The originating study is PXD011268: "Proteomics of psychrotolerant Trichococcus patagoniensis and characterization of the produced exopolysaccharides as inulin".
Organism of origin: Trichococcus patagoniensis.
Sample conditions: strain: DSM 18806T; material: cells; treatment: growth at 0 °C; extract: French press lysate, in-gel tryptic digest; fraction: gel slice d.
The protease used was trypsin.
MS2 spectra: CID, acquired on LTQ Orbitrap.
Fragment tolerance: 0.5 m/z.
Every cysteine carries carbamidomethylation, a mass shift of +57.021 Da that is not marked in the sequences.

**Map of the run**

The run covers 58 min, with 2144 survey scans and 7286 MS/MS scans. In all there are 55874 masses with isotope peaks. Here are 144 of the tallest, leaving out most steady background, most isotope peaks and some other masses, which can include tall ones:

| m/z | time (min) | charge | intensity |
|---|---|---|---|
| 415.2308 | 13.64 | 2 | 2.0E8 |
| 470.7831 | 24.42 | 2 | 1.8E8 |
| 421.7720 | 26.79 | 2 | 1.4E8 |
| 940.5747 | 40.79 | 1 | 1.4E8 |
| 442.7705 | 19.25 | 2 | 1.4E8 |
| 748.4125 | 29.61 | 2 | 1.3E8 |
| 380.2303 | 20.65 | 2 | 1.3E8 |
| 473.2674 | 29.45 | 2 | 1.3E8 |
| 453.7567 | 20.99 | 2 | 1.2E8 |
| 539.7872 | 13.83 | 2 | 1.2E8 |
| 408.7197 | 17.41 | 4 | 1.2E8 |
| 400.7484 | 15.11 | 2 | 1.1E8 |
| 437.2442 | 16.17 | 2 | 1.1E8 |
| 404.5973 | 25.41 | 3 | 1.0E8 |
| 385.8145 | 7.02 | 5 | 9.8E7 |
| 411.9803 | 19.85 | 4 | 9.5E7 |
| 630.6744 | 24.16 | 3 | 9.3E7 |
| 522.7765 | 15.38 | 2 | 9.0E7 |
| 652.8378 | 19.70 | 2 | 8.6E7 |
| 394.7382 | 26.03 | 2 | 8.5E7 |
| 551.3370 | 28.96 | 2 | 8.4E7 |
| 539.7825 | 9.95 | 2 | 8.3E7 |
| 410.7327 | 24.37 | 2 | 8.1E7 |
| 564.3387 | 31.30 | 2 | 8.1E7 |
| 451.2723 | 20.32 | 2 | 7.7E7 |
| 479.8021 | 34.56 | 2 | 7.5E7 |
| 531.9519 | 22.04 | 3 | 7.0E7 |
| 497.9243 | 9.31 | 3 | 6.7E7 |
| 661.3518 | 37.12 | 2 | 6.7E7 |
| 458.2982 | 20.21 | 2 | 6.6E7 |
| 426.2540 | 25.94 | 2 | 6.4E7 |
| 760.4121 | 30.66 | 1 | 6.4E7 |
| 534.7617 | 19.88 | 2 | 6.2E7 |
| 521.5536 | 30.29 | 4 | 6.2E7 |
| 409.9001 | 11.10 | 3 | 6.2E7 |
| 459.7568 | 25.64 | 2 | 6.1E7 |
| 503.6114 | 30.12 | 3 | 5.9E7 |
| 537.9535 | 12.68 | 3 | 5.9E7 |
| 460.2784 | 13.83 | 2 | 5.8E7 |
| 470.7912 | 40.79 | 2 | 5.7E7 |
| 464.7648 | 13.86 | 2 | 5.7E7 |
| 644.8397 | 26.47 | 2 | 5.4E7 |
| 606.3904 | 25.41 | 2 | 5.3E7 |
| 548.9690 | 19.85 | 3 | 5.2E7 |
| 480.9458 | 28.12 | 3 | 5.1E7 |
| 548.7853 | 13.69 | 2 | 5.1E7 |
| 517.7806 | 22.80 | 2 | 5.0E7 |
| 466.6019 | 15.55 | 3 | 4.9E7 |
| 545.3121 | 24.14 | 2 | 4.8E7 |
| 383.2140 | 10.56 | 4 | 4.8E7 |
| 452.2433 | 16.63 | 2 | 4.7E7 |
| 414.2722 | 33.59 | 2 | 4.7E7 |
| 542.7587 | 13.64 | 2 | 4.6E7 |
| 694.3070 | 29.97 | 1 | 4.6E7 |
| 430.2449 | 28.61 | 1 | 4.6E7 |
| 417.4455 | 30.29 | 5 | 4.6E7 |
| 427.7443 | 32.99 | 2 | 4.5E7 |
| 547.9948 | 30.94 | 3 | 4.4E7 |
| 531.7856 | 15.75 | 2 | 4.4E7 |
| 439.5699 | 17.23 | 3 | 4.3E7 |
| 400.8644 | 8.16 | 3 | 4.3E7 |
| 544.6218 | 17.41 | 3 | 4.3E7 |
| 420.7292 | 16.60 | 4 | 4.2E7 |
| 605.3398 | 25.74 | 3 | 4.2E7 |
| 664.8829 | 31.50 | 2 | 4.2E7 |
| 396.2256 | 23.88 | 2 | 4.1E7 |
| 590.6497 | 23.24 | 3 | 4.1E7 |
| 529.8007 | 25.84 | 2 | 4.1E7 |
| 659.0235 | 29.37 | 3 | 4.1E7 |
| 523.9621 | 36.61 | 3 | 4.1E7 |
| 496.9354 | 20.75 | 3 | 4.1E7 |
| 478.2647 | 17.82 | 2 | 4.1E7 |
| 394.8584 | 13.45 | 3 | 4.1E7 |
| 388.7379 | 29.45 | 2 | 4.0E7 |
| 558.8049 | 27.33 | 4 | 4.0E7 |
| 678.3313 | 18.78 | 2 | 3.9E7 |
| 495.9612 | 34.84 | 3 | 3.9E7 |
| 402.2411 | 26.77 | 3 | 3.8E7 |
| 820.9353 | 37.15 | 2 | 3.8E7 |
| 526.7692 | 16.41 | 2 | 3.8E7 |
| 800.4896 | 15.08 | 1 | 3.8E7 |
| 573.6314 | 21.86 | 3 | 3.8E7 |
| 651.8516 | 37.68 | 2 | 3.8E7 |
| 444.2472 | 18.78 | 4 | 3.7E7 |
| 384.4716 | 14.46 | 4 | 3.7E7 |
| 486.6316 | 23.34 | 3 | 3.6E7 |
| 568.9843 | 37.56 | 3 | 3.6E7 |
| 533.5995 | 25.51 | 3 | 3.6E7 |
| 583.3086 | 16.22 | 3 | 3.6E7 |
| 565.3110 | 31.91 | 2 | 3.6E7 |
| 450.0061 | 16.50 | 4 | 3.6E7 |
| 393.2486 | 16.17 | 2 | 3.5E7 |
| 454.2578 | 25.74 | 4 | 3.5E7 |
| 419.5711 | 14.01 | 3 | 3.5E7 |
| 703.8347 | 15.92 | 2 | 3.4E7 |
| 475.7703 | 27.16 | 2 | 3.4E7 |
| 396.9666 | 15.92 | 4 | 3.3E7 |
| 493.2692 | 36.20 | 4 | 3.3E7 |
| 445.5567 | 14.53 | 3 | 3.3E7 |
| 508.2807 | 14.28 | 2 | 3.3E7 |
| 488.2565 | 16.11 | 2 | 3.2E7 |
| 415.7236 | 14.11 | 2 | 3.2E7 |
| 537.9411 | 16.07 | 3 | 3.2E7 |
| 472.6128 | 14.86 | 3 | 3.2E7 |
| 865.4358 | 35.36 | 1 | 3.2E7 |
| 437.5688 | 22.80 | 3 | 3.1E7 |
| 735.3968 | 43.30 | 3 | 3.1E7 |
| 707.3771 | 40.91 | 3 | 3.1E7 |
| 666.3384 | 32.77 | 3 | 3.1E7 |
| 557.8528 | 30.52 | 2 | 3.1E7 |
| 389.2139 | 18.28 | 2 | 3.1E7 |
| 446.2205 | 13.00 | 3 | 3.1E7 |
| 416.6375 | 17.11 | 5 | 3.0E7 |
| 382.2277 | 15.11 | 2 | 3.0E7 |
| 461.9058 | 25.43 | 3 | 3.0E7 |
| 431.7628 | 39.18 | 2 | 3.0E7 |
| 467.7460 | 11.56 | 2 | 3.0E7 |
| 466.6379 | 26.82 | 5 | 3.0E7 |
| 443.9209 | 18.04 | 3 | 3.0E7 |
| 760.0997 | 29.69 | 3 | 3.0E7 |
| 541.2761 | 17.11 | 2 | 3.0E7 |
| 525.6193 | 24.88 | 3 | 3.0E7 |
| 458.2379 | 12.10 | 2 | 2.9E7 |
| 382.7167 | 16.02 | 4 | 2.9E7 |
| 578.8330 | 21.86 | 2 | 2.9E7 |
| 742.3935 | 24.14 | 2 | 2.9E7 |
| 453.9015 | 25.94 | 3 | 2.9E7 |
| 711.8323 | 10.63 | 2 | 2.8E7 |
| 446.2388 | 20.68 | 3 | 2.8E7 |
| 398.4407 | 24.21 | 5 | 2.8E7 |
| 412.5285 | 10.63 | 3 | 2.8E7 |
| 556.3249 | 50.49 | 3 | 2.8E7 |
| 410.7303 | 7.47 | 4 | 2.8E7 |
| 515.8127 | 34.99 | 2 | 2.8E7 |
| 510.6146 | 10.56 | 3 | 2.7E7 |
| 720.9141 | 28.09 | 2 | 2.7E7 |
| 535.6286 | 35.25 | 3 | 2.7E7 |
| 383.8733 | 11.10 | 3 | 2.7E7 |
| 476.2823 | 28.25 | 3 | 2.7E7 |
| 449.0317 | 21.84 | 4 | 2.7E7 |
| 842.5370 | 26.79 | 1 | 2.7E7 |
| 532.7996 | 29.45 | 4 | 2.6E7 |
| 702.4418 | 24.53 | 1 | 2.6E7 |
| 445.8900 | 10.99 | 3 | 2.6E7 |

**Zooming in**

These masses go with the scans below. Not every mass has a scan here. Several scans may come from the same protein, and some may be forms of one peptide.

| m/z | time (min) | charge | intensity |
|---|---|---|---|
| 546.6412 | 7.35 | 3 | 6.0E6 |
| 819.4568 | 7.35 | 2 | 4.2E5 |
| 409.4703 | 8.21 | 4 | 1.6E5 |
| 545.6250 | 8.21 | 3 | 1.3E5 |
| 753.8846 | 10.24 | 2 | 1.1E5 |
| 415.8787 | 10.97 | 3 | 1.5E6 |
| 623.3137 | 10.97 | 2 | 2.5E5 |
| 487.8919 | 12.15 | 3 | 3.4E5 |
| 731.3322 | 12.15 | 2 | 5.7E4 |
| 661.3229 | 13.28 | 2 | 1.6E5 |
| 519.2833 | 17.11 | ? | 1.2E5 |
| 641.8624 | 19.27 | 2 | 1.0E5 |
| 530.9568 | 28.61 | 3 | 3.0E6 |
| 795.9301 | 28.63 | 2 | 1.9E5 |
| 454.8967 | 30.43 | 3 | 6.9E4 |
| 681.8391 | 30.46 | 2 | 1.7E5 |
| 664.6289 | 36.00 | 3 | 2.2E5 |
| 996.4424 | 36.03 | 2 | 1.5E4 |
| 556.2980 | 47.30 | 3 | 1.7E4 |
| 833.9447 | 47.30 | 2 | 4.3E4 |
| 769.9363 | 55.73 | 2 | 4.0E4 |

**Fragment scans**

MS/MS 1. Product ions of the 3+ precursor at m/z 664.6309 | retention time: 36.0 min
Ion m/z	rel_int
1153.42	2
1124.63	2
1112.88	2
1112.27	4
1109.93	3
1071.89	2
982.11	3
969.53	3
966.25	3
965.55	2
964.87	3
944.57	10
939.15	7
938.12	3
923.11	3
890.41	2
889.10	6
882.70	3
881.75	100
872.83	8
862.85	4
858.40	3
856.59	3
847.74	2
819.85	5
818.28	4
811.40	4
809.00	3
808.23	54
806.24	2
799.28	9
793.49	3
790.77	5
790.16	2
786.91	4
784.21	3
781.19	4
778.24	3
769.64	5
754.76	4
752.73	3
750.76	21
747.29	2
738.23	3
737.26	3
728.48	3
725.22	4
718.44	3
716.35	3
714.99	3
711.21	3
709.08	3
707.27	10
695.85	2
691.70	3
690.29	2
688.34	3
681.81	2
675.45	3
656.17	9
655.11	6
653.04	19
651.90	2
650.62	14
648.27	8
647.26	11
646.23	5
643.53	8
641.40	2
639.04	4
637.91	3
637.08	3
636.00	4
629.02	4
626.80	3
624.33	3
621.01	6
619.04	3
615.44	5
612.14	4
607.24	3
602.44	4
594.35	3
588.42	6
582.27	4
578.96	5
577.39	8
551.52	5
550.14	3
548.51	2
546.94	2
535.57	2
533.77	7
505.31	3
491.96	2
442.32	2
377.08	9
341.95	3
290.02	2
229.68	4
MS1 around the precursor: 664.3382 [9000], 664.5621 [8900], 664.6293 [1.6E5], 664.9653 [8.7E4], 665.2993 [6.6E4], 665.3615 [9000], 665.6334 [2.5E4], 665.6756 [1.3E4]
Candidate peptides: {"NDFDSLM[Oxidation]SGFLKDSEDR": 0.99}
Protein: S1 RNA binding domain protein (C8U37_10341, A0A2T5IPA4)
Explained peaks: y5 (621.01); y10 (1153.42); y10++ (577.39); y11++ (650.62); y12++ (707.27); y13++ (750.76); y14++ (808.23); y15++ (881.75); b3 (377.08); b5 (578.96); y14-H2O++ (799.28); y15-H2O++ (872.83)

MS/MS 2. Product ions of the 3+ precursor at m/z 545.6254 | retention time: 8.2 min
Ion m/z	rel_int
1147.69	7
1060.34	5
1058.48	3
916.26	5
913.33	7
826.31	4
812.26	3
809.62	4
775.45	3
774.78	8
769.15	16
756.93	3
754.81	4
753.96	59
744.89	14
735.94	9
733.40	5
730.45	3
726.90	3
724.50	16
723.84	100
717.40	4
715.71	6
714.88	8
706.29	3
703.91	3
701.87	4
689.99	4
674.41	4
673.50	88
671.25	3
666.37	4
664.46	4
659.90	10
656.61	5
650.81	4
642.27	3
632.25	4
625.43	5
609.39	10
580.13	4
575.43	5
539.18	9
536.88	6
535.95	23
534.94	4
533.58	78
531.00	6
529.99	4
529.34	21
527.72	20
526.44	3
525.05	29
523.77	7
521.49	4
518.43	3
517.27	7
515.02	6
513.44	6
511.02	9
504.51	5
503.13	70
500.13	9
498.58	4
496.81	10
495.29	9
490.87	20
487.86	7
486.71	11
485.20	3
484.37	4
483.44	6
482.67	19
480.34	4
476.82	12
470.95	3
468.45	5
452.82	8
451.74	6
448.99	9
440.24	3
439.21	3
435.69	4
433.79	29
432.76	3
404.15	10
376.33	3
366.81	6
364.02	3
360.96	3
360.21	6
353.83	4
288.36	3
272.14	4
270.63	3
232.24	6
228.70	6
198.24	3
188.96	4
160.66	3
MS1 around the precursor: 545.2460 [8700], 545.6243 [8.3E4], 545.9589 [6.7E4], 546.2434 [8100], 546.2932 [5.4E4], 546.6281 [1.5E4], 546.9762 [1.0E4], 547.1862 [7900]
Candidate peptides: {"STTPRPEGSFSKGRK": 0.99}
Protein: S1 RNA binding domain protein (C8U37_10341, A0A2T5IPA4)
Explained peaks: y3 (360.21); y5 (575.43); y8++ (433.79); y12++ (673.50); y13++ (723.84); y14++ (774.78); b2 (188.96); b7 (769.15); b8 (826.31); b9 (913.33); b14++ (744.89); b14-H2O++ (735.94)

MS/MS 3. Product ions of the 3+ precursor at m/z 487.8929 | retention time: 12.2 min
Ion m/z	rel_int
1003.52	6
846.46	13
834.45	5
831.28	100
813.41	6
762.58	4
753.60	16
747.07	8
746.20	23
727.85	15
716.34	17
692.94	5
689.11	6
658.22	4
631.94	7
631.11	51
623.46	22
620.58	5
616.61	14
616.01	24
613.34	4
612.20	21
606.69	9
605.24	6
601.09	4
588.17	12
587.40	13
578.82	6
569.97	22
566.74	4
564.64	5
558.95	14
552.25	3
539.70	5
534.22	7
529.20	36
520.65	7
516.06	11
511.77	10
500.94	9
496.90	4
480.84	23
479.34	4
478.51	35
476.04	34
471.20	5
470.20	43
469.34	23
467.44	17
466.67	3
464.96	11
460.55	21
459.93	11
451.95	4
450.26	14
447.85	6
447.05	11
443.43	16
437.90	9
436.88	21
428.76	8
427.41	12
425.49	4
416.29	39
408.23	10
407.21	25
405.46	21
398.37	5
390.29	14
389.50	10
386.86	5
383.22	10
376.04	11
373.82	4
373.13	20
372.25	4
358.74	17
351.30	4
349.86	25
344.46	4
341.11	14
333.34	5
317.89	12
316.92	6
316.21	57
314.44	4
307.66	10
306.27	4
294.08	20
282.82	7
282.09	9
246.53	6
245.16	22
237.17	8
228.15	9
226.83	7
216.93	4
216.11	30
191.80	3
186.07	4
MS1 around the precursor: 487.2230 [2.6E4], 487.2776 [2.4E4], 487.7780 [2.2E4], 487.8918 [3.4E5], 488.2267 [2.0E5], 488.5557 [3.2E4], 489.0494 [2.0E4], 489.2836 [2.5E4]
Candidate peptides: {"SKDQQEDPEVMR": 0.99}
Protein: 7, 8-dihydropterin-6-yl-methyl-4-(Beta-D-ribofuranosyl)aminobenzene 5'-phosphate synthase (C8U37_10847, A0A2T5IL12)
Explained peaks: y2 (306.27); y4 (534.22); y5 (631.11); y5++ (316.21); y6 (746.20); y6++ (373.82); y8 (1003.52); b2 (216.11); b5 (587.40); b5++ (294.08); b6 (716.34); b6++ (358.74); b7 (831.28); b7++ (416.29); b8++ (464.96); b9++ (529.20); b10++ (578.82); y5 M+1 (631.94); y6 M+1 (747.07)

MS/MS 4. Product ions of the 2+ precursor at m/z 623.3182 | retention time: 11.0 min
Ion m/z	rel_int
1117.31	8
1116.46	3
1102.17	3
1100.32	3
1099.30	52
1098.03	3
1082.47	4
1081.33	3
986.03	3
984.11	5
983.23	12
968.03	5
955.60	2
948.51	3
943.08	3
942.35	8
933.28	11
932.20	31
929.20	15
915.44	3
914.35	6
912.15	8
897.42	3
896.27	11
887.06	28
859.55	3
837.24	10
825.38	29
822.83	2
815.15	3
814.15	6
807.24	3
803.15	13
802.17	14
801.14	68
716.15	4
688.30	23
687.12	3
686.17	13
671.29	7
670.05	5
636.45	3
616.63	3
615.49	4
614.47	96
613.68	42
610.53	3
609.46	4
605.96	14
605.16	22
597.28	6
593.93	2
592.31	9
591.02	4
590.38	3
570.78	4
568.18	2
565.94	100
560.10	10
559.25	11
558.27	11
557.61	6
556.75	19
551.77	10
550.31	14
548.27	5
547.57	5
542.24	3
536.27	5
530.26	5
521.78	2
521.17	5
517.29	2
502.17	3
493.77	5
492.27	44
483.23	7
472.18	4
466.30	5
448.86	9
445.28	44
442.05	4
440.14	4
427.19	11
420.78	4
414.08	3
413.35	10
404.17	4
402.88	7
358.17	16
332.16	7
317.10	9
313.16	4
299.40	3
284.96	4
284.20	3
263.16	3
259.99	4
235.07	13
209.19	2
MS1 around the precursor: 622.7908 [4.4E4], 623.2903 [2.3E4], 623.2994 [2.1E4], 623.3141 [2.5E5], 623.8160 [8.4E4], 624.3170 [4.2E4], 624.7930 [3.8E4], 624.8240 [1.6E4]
Candidate peptides: {"DFSAHQDKGLK": 0.99}
Protein: S1 RNA binding domain protein (C8U37_10341, A0A2T5IPA4)
Explained peaks: y2 (259.99); y3 (317.10); y4 (445.28); y6 (688.30); y7 (825.38); y7++ (413.35); y8 (896.27); y8++ (448.86); y9 (983.23); y9++ (492.27); y10++ (565.94); b5 (558.27); b6 (686.17); b7 (801.14); b8 (929.20); b10 (1099.30); b10++ (550.31); y4-H2O (427.19); y5-H2O (542.24); y6-NH3 (671.29); b3-H2O (332.16); b10-H2O (1081.33); b10-NH3 (1082.47); a2 (235.07); prec-H2O++ (614.47); b6 M+1 (687.12); b7 M+1 (802.17); y8 M+1 (897.42); y9 M+1 (984.11); b10 M+1 (1100.32)

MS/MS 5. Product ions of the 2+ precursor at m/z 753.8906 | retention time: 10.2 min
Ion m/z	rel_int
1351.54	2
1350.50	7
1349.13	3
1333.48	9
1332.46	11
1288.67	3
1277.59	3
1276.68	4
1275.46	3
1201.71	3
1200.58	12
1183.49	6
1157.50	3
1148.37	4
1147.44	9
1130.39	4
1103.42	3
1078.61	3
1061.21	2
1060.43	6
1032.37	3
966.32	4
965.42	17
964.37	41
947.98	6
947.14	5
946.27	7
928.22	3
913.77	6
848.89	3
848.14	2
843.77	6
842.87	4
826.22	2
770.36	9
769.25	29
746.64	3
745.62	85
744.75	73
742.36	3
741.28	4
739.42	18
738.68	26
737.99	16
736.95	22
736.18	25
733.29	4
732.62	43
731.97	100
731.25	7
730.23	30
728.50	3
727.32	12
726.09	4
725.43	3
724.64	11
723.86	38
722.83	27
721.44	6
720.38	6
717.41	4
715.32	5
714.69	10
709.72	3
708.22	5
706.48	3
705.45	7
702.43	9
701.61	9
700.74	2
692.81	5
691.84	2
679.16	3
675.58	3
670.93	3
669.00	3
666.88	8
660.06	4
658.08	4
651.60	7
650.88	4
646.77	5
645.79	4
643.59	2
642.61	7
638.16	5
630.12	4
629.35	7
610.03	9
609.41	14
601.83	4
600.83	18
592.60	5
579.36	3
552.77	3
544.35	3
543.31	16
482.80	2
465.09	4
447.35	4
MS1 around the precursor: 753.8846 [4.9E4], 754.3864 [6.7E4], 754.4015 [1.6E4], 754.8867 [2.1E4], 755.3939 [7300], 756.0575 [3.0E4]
Against scan 2, this peptide measures about 128.09 Da lighter. Shared peaks include scan 2's b7 and b8. Moved by the same mass, divided by the ion's charge: that scan's y12++ to 609.41 (y11++ here).
Candidate peptides: {"STTPRPEGSFSKGR": 0.99}
Protein: S1 RNA binding domain protein (C8U37_10341, A0A2T5IPA4)
Explained peaks: y9 (964.37); y11++ (609.41); b5 (543.31); b7 (769.25); b8 (826.22); b10 (1060.43); b11 (1147.44); b12 (1275.46); b13 (1332.46); b13++ (666.88); y7-H2O (720.38); y10-NH3 (1103.42); y11-NH3 (1200.58); b11-NH3 (1130.39); prec-H2O++ (744.75); prec-NH3++ (745.62); b5 M+1 (544.35); b7 M+1 (770.36); y9 M+1 (965.42); b11 M+1 (1148.37); y11-NH3 M+1 (1201.71); b13 M+1 (1333.48)

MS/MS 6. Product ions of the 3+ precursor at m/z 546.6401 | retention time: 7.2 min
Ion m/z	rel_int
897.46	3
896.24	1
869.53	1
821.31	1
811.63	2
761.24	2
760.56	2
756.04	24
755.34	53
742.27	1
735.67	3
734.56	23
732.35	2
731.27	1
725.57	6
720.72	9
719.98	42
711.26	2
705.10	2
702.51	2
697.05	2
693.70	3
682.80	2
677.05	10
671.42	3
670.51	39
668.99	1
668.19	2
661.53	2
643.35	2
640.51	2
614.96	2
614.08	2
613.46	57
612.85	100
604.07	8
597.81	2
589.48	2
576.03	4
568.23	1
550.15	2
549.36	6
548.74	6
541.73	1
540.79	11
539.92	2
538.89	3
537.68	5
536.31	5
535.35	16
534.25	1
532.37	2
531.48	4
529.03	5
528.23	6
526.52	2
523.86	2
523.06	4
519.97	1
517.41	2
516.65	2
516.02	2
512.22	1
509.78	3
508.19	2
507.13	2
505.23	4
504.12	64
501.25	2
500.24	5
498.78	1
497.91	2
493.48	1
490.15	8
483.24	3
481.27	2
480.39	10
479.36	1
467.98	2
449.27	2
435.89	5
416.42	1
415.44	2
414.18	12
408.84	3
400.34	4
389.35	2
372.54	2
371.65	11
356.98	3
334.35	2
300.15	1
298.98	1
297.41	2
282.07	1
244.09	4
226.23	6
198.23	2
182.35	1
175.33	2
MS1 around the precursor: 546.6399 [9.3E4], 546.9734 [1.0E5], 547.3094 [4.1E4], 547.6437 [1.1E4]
Candidate peptides: {"KAVDKPAGEVSRPQR": 0.99}
Protein: S1 RNA binding domain protein (C8U37_10341, A0A2T5IPA4)
Explained peaks: y3 (400.34); y6++ (371.65); y9++ (500.24); y11++ (612.85); y12++ (670.51); y13++ (719.98); y13+++ (480.39); y14++ (755.34); y14+++ (504.12); b4 (414.18); y11-H2O++ (604.07); prec-H2O+++ (540.79)

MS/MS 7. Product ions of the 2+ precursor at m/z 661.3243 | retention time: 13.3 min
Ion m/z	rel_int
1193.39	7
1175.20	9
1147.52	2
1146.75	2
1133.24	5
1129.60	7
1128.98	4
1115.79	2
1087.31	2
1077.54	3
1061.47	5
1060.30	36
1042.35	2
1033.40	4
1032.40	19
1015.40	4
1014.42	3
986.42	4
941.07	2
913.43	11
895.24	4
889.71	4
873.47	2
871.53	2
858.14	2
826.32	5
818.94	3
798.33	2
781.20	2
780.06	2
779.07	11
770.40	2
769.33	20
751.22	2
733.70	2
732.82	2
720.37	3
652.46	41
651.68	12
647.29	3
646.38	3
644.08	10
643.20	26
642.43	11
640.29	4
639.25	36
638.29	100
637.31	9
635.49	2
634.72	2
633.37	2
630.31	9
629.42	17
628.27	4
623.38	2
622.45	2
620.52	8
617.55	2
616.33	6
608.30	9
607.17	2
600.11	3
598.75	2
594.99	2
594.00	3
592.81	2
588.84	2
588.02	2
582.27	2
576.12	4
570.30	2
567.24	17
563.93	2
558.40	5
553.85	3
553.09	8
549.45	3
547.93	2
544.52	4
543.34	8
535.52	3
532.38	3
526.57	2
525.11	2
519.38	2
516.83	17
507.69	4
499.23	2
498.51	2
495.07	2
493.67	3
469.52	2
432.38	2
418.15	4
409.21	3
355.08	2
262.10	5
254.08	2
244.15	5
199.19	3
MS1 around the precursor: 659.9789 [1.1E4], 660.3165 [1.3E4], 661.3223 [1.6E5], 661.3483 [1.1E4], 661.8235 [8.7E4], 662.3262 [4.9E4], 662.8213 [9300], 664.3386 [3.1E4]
Against scan 5, this peptide measures about 185.13 Da lighter. The peaks in common include that scan's b5, b7, b8 and b10. Shifted by that mass, divided by the ion's charge: scan 5's y9 to 779.07 (y7 here), y11++ to 516.83 (y9++ here).
Candidate peptides: {"STTPRPEGSFS[Formyl]K": 0.90}
Protein: S1 RNA binding domain protein (C8U37_10341, A0A2T5IPA4)
Explained peaks: y3 (409.21); y5 (553.09); y7 (779.07); y9 (1032.40); y9++ (516.83); y10++ (567.24); b5 (543.34); b7 (769.33); b8 (826.32); b9 (913.43); b10 (1060.30); b11 (1175.20); y9-H2O (1014.42); y9-NH3 (1015.40); b7-H2O (751.22); b9-H2O (895.24); prec-H2O++ (652.46); b5 M+1 (544.52); b7 M+1 (770.40); y7 M+1 (780.06); y9 M+1 (1033.40); b10 M+1 (1061.47)

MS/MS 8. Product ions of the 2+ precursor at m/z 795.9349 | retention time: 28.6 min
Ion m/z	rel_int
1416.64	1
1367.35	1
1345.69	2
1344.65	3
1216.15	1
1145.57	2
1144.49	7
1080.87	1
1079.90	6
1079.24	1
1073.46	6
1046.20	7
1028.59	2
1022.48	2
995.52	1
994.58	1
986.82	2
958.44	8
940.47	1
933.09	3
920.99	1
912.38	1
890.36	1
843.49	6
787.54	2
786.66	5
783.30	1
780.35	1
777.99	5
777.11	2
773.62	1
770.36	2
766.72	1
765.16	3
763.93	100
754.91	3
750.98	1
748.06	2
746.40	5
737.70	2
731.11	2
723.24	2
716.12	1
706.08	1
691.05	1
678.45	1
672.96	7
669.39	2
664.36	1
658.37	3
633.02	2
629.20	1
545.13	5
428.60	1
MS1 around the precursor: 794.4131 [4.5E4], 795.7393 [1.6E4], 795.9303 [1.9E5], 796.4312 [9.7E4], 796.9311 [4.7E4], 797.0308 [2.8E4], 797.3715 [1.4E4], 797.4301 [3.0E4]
Candidate peptides: {"VM[Oxidation]SIADDGKIGLSIR": 0.99}
Protein: S1 RNA binding domain protein (C8U37_10341, A0A2T5IPA4)
Explained peaks: y5 (545.13); y6 (658.37); y8 (843.49); y9 (958.44); y10 (1073.46); y11 (1144.49); y13 (1344.65); y13++ (672.96); y14++ (746.40); b9 (933.09); b10 (1046.20); y11 M+1 (1145.57); y13 M+1 (1345.69)

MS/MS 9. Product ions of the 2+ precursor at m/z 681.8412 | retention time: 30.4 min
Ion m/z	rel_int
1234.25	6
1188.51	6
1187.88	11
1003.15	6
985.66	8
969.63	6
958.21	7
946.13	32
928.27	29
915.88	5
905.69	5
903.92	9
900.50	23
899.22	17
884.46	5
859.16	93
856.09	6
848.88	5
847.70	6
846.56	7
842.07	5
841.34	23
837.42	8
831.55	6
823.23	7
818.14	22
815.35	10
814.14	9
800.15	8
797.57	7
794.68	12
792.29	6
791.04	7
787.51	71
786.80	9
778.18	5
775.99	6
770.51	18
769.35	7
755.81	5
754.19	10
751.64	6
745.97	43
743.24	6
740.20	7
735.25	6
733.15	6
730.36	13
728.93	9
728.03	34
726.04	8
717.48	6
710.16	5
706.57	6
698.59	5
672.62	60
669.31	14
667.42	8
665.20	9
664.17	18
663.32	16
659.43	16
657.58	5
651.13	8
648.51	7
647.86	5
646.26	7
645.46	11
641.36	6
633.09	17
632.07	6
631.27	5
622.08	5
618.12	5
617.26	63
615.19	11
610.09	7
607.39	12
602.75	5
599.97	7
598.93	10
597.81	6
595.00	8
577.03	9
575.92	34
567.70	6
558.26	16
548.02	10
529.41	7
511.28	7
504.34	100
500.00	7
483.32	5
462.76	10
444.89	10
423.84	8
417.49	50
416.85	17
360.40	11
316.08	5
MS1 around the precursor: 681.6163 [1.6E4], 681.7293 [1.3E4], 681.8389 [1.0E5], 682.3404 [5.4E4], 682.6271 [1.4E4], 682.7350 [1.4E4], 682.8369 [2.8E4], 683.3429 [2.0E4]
Candidate peptides: {"MDSEIGLLSGGQR": 0.99}
Protein: Putative ABC transport system ATP-binding protein (C8U37_108101, A0A2T5IL53)
Explained peaks: y5 (504.34); y6 (617.26); y7 (730.36); y8 (787.51); y9 (900.50); b5 (575.92); b6 (633.09); b8 (859.16); b9 (946.13); b12 (1188.51); y8-H2O (769.35); b3-H2O (316.08); b4-H2O (444.89); b5-H2O (558.26); b6-H2O (615.19); b8-H2O (841.34); b9-H2O (928.27); a5 (548.02); prec-H2O++ (672.62); b5 M+1 (577.03); y6 M+1 (618.12)

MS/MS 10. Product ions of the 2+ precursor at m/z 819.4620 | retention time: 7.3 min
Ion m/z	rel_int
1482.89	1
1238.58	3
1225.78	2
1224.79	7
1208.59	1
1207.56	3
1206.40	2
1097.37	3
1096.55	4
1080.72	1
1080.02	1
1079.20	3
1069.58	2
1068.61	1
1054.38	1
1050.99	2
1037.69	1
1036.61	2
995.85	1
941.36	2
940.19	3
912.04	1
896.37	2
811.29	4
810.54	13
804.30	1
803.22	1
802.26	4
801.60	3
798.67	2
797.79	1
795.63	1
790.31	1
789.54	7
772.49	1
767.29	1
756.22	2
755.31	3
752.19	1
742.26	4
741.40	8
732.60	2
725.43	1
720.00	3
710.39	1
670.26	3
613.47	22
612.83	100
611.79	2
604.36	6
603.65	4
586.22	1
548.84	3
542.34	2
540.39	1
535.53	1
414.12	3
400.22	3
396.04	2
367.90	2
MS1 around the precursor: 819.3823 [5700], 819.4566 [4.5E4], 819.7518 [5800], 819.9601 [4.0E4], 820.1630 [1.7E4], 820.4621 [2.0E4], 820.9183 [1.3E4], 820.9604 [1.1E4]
Same neutral mass as scan 6, at another charge and at about the same time. Shared peaks include that scan's b4, y3, y11++, y12++, y13++ and y14++.
Candidate peptides: {"KAVDKPAGEVSRPQR": 0.99}
Protein: S1 RNA binding domain protein (C8U37_10341, A0A2T5IPA4)
Explained peaks: y3 (400.22); y10 (1096.55); y10++ (548.84); y11 (1224.79); y11++ (612.83); y12++ (670.26); y13++ (720.00); y14++ (755.31); b4 (414.12); b9 (896.37); b12 (1238.58); y11-NH3 (1207.56); b4-H2O (396.04); prec-H2O++ (810.54); y10 M+1 (1097.37); y11-NH3 M+1 (1208.59); y11 M+1 (1225.78)

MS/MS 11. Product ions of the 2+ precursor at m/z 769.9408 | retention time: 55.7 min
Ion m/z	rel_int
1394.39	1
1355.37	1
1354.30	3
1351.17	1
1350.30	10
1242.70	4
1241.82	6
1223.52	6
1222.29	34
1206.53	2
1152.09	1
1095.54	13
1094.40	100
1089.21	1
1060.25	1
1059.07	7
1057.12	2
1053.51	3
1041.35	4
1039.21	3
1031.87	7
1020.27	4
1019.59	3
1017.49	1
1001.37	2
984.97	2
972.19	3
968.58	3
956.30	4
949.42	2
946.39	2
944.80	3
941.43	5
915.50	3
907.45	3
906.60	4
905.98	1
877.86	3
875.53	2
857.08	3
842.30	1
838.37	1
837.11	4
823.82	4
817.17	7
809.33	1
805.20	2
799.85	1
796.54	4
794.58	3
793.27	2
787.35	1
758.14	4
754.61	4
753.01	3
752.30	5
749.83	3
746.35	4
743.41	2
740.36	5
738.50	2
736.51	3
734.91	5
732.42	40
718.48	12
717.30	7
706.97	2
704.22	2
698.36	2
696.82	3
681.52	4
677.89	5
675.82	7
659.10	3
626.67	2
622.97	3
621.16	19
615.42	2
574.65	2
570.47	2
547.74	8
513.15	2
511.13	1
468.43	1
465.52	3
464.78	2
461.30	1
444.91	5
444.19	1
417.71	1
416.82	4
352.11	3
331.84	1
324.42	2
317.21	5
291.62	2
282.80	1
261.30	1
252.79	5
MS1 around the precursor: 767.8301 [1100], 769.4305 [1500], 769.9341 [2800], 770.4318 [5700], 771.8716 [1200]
Candidate peptides: {"LALFPFGAEIYKIG": 0.99}
Protein: Uncharacterized membrane protein YccF (DUF307 family) (C8U37_10467, A0A2T5INR1)
Explained peaks: y10 (1094.40); y11++ (621.16); b4 (444.91); b7 (746.35); b8 (817.17); b9 (946.39); b11 (1222.29); b12 (1350.30); b13++ (732.42); b10-H2O (1041.35); y10 M+1 (1095.54); b12 M+1 (1351.17)

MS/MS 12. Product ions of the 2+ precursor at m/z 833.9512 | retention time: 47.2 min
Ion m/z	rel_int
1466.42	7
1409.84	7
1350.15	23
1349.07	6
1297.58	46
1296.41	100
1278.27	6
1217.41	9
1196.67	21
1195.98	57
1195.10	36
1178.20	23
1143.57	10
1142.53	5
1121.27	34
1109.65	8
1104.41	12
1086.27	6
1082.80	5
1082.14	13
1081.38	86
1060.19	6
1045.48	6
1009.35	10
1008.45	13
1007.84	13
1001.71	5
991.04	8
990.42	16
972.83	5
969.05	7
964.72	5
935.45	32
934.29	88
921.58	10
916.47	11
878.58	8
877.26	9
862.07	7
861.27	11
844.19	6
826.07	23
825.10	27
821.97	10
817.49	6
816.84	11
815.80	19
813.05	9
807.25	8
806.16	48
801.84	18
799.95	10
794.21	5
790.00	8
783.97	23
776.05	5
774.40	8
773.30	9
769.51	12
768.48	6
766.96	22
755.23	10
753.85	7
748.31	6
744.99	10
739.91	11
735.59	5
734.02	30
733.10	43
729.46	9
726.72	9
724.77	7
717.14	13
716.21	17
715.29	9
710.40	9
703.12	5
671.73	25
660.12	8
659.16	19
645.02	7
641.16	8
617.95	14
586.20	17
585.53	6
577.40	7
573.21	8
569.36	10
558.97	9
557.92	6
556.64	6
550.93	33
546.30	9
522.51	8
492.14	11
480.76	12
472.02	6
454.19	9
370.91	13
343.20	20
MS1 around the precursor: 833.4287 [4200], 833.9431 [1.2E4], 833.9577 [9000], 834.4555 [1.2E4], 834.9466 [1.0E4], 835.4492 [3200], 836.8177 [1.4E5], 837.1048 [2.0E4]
Candidate peptides: {"VTGITNFGAFIDLGGGK": 0.99}
Protein: S1 RNA binding domain protein (C8U37_10341, A0A2T5IPA4)
Explained peaks: y6 (546.30); y7 (659.16); y8 (806.16); y9 (877.26); y10 (934.29); y11 (1081.38); y13 (1296.41); b4 (370.91); b5 (472.02); b6 (586.20); b7 (733.10); b9 (861.27); b10 (1008.45); b11 (1121.27); y7-H2O (641.16); b5-H2O (454.19); b7-H2O (715.29); b7-NH3 (716.21); b9-NH3 (844.19); b10-H2O (990.42); b11-NH3 (1104.41); y7 M+1 (660.12); y8 M+1 (807.25); b9 M+1 (862.07); y10 M+1 (935.45); b10 M+1 (1009.35); y13 M+1 (1297.58)

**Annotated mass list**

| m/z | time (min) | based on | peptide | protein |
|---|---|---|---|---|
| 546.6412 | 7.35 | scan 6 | KAVDKPAGEVSRPQR | S1 RNA binding domain protein (A0A2T5IPA4) |
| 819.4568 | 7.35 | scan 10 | KAVDKPAGEVSRPQR | S1 RNA binding domain protein (A0A2T5IPA4) |
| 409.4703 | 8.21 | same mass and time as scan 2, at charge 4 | STTPRPEGSFSKGRK | S1 RNA binding domain protein (A0A2T5IPA4) |
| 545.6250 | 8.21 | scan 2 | STTPRPEGSFSKGRK | S1 RNA binding domain protein (A0A2T5IPA4) |
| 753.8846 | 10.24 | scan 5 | STTPRPEGSFSKGR | S1 RNA binding domain protein (A0A2T5IPA4) |
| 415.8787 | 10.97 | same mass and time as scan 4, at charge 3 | DFSAHQDKGLK | S1 RNA binding domain protein (A0A2T5IPA4) |
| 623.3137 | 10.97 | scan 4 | DFSAHQDKGLK | S1 RNA binding domain protein (A0A2T5IPA4) |
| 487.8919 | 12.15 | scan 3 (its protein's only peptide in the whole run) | SKDQQEDPEVMR | 7, 8-dihydropterin-6-yl-methyl-4-(Beta-D-ribofuranosyl)aminobenzene 5'-phosphate synthase (A0A2T5IL12) (rests on one peptide) |
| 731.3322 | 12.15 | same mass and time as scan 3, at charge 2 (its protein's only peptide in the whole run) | SKDQQEDPEVMR | 7, 8-dihydropterin-6-yl-methyl-4-(Beta-D-ribofuranosyl)aminobenzene 5'-phosphate synthase (A0A2T5IL12) (rests on one peptide) |
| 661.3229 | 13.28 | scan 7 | STTPRPEGSFS[Formyl]K | S1 RNA binding domain protein (A0A2T5IPA4) |
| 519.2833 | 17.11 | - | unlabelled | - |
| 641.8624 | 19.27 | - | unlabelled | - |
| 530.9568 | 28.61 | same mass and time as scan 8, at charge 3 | VM[Oxidation]SIADDGKIGLSIR | S1 RNA binding domain protein (A0A2T5IPA4) |
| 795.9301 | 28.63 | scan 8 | VM[Oxidation]SIADDGKIGLSIR | S1 RNA binding domain protein (A0A2T5IPA4) |
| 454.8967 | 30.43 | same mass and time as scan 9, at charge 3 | MDSEIGLLSGGQR | Putative ABC transport system ATP-binding protein (A0A2T5IL53) |
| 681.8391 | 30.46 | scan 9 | MDSEIGLLSGGQR | Putative ABC transport system ATP-binding protein (A0A2T5IL53) |
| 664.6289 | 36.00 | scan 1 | NDFDSLM[Oxidation]SGFLKDSEDR | S1 RNA binding domain protein (A0A2T5IPA4) |
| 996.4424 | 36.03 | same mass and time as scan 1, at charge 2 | NDFDSLM[Oxidation]SGFLKDSEDR | S1 RNA binding domain protein (A0A2T5IPA4) |
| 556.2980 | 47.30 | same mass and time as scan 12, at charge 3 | VTGITNFGAFIDLGGGK | S1 RNA binding domain protein (A0A2T5IPA4) |
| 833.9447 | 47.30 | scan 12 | VTGITNFGAFIDLGGGK | S1 RNA binding domain protein (A0A2T5IPA4) |
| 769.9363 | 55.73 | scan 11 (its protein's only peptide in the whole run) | LALFPFGAEIYKIG | Uncharacterized membrane protein YccF (DUF307 family) (A0A2T5INR1) (rests on one peptide) |

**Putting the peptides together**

- Scans 1, 2, 4, 5, 6, 7, 8, 10 and 12: 8 peptides of S1 RNA binding domain protein (C8U37_10341, A0A2T5IPA4). These scans cover residues 13-29, 60-89 and 97-139 of its 159 residues.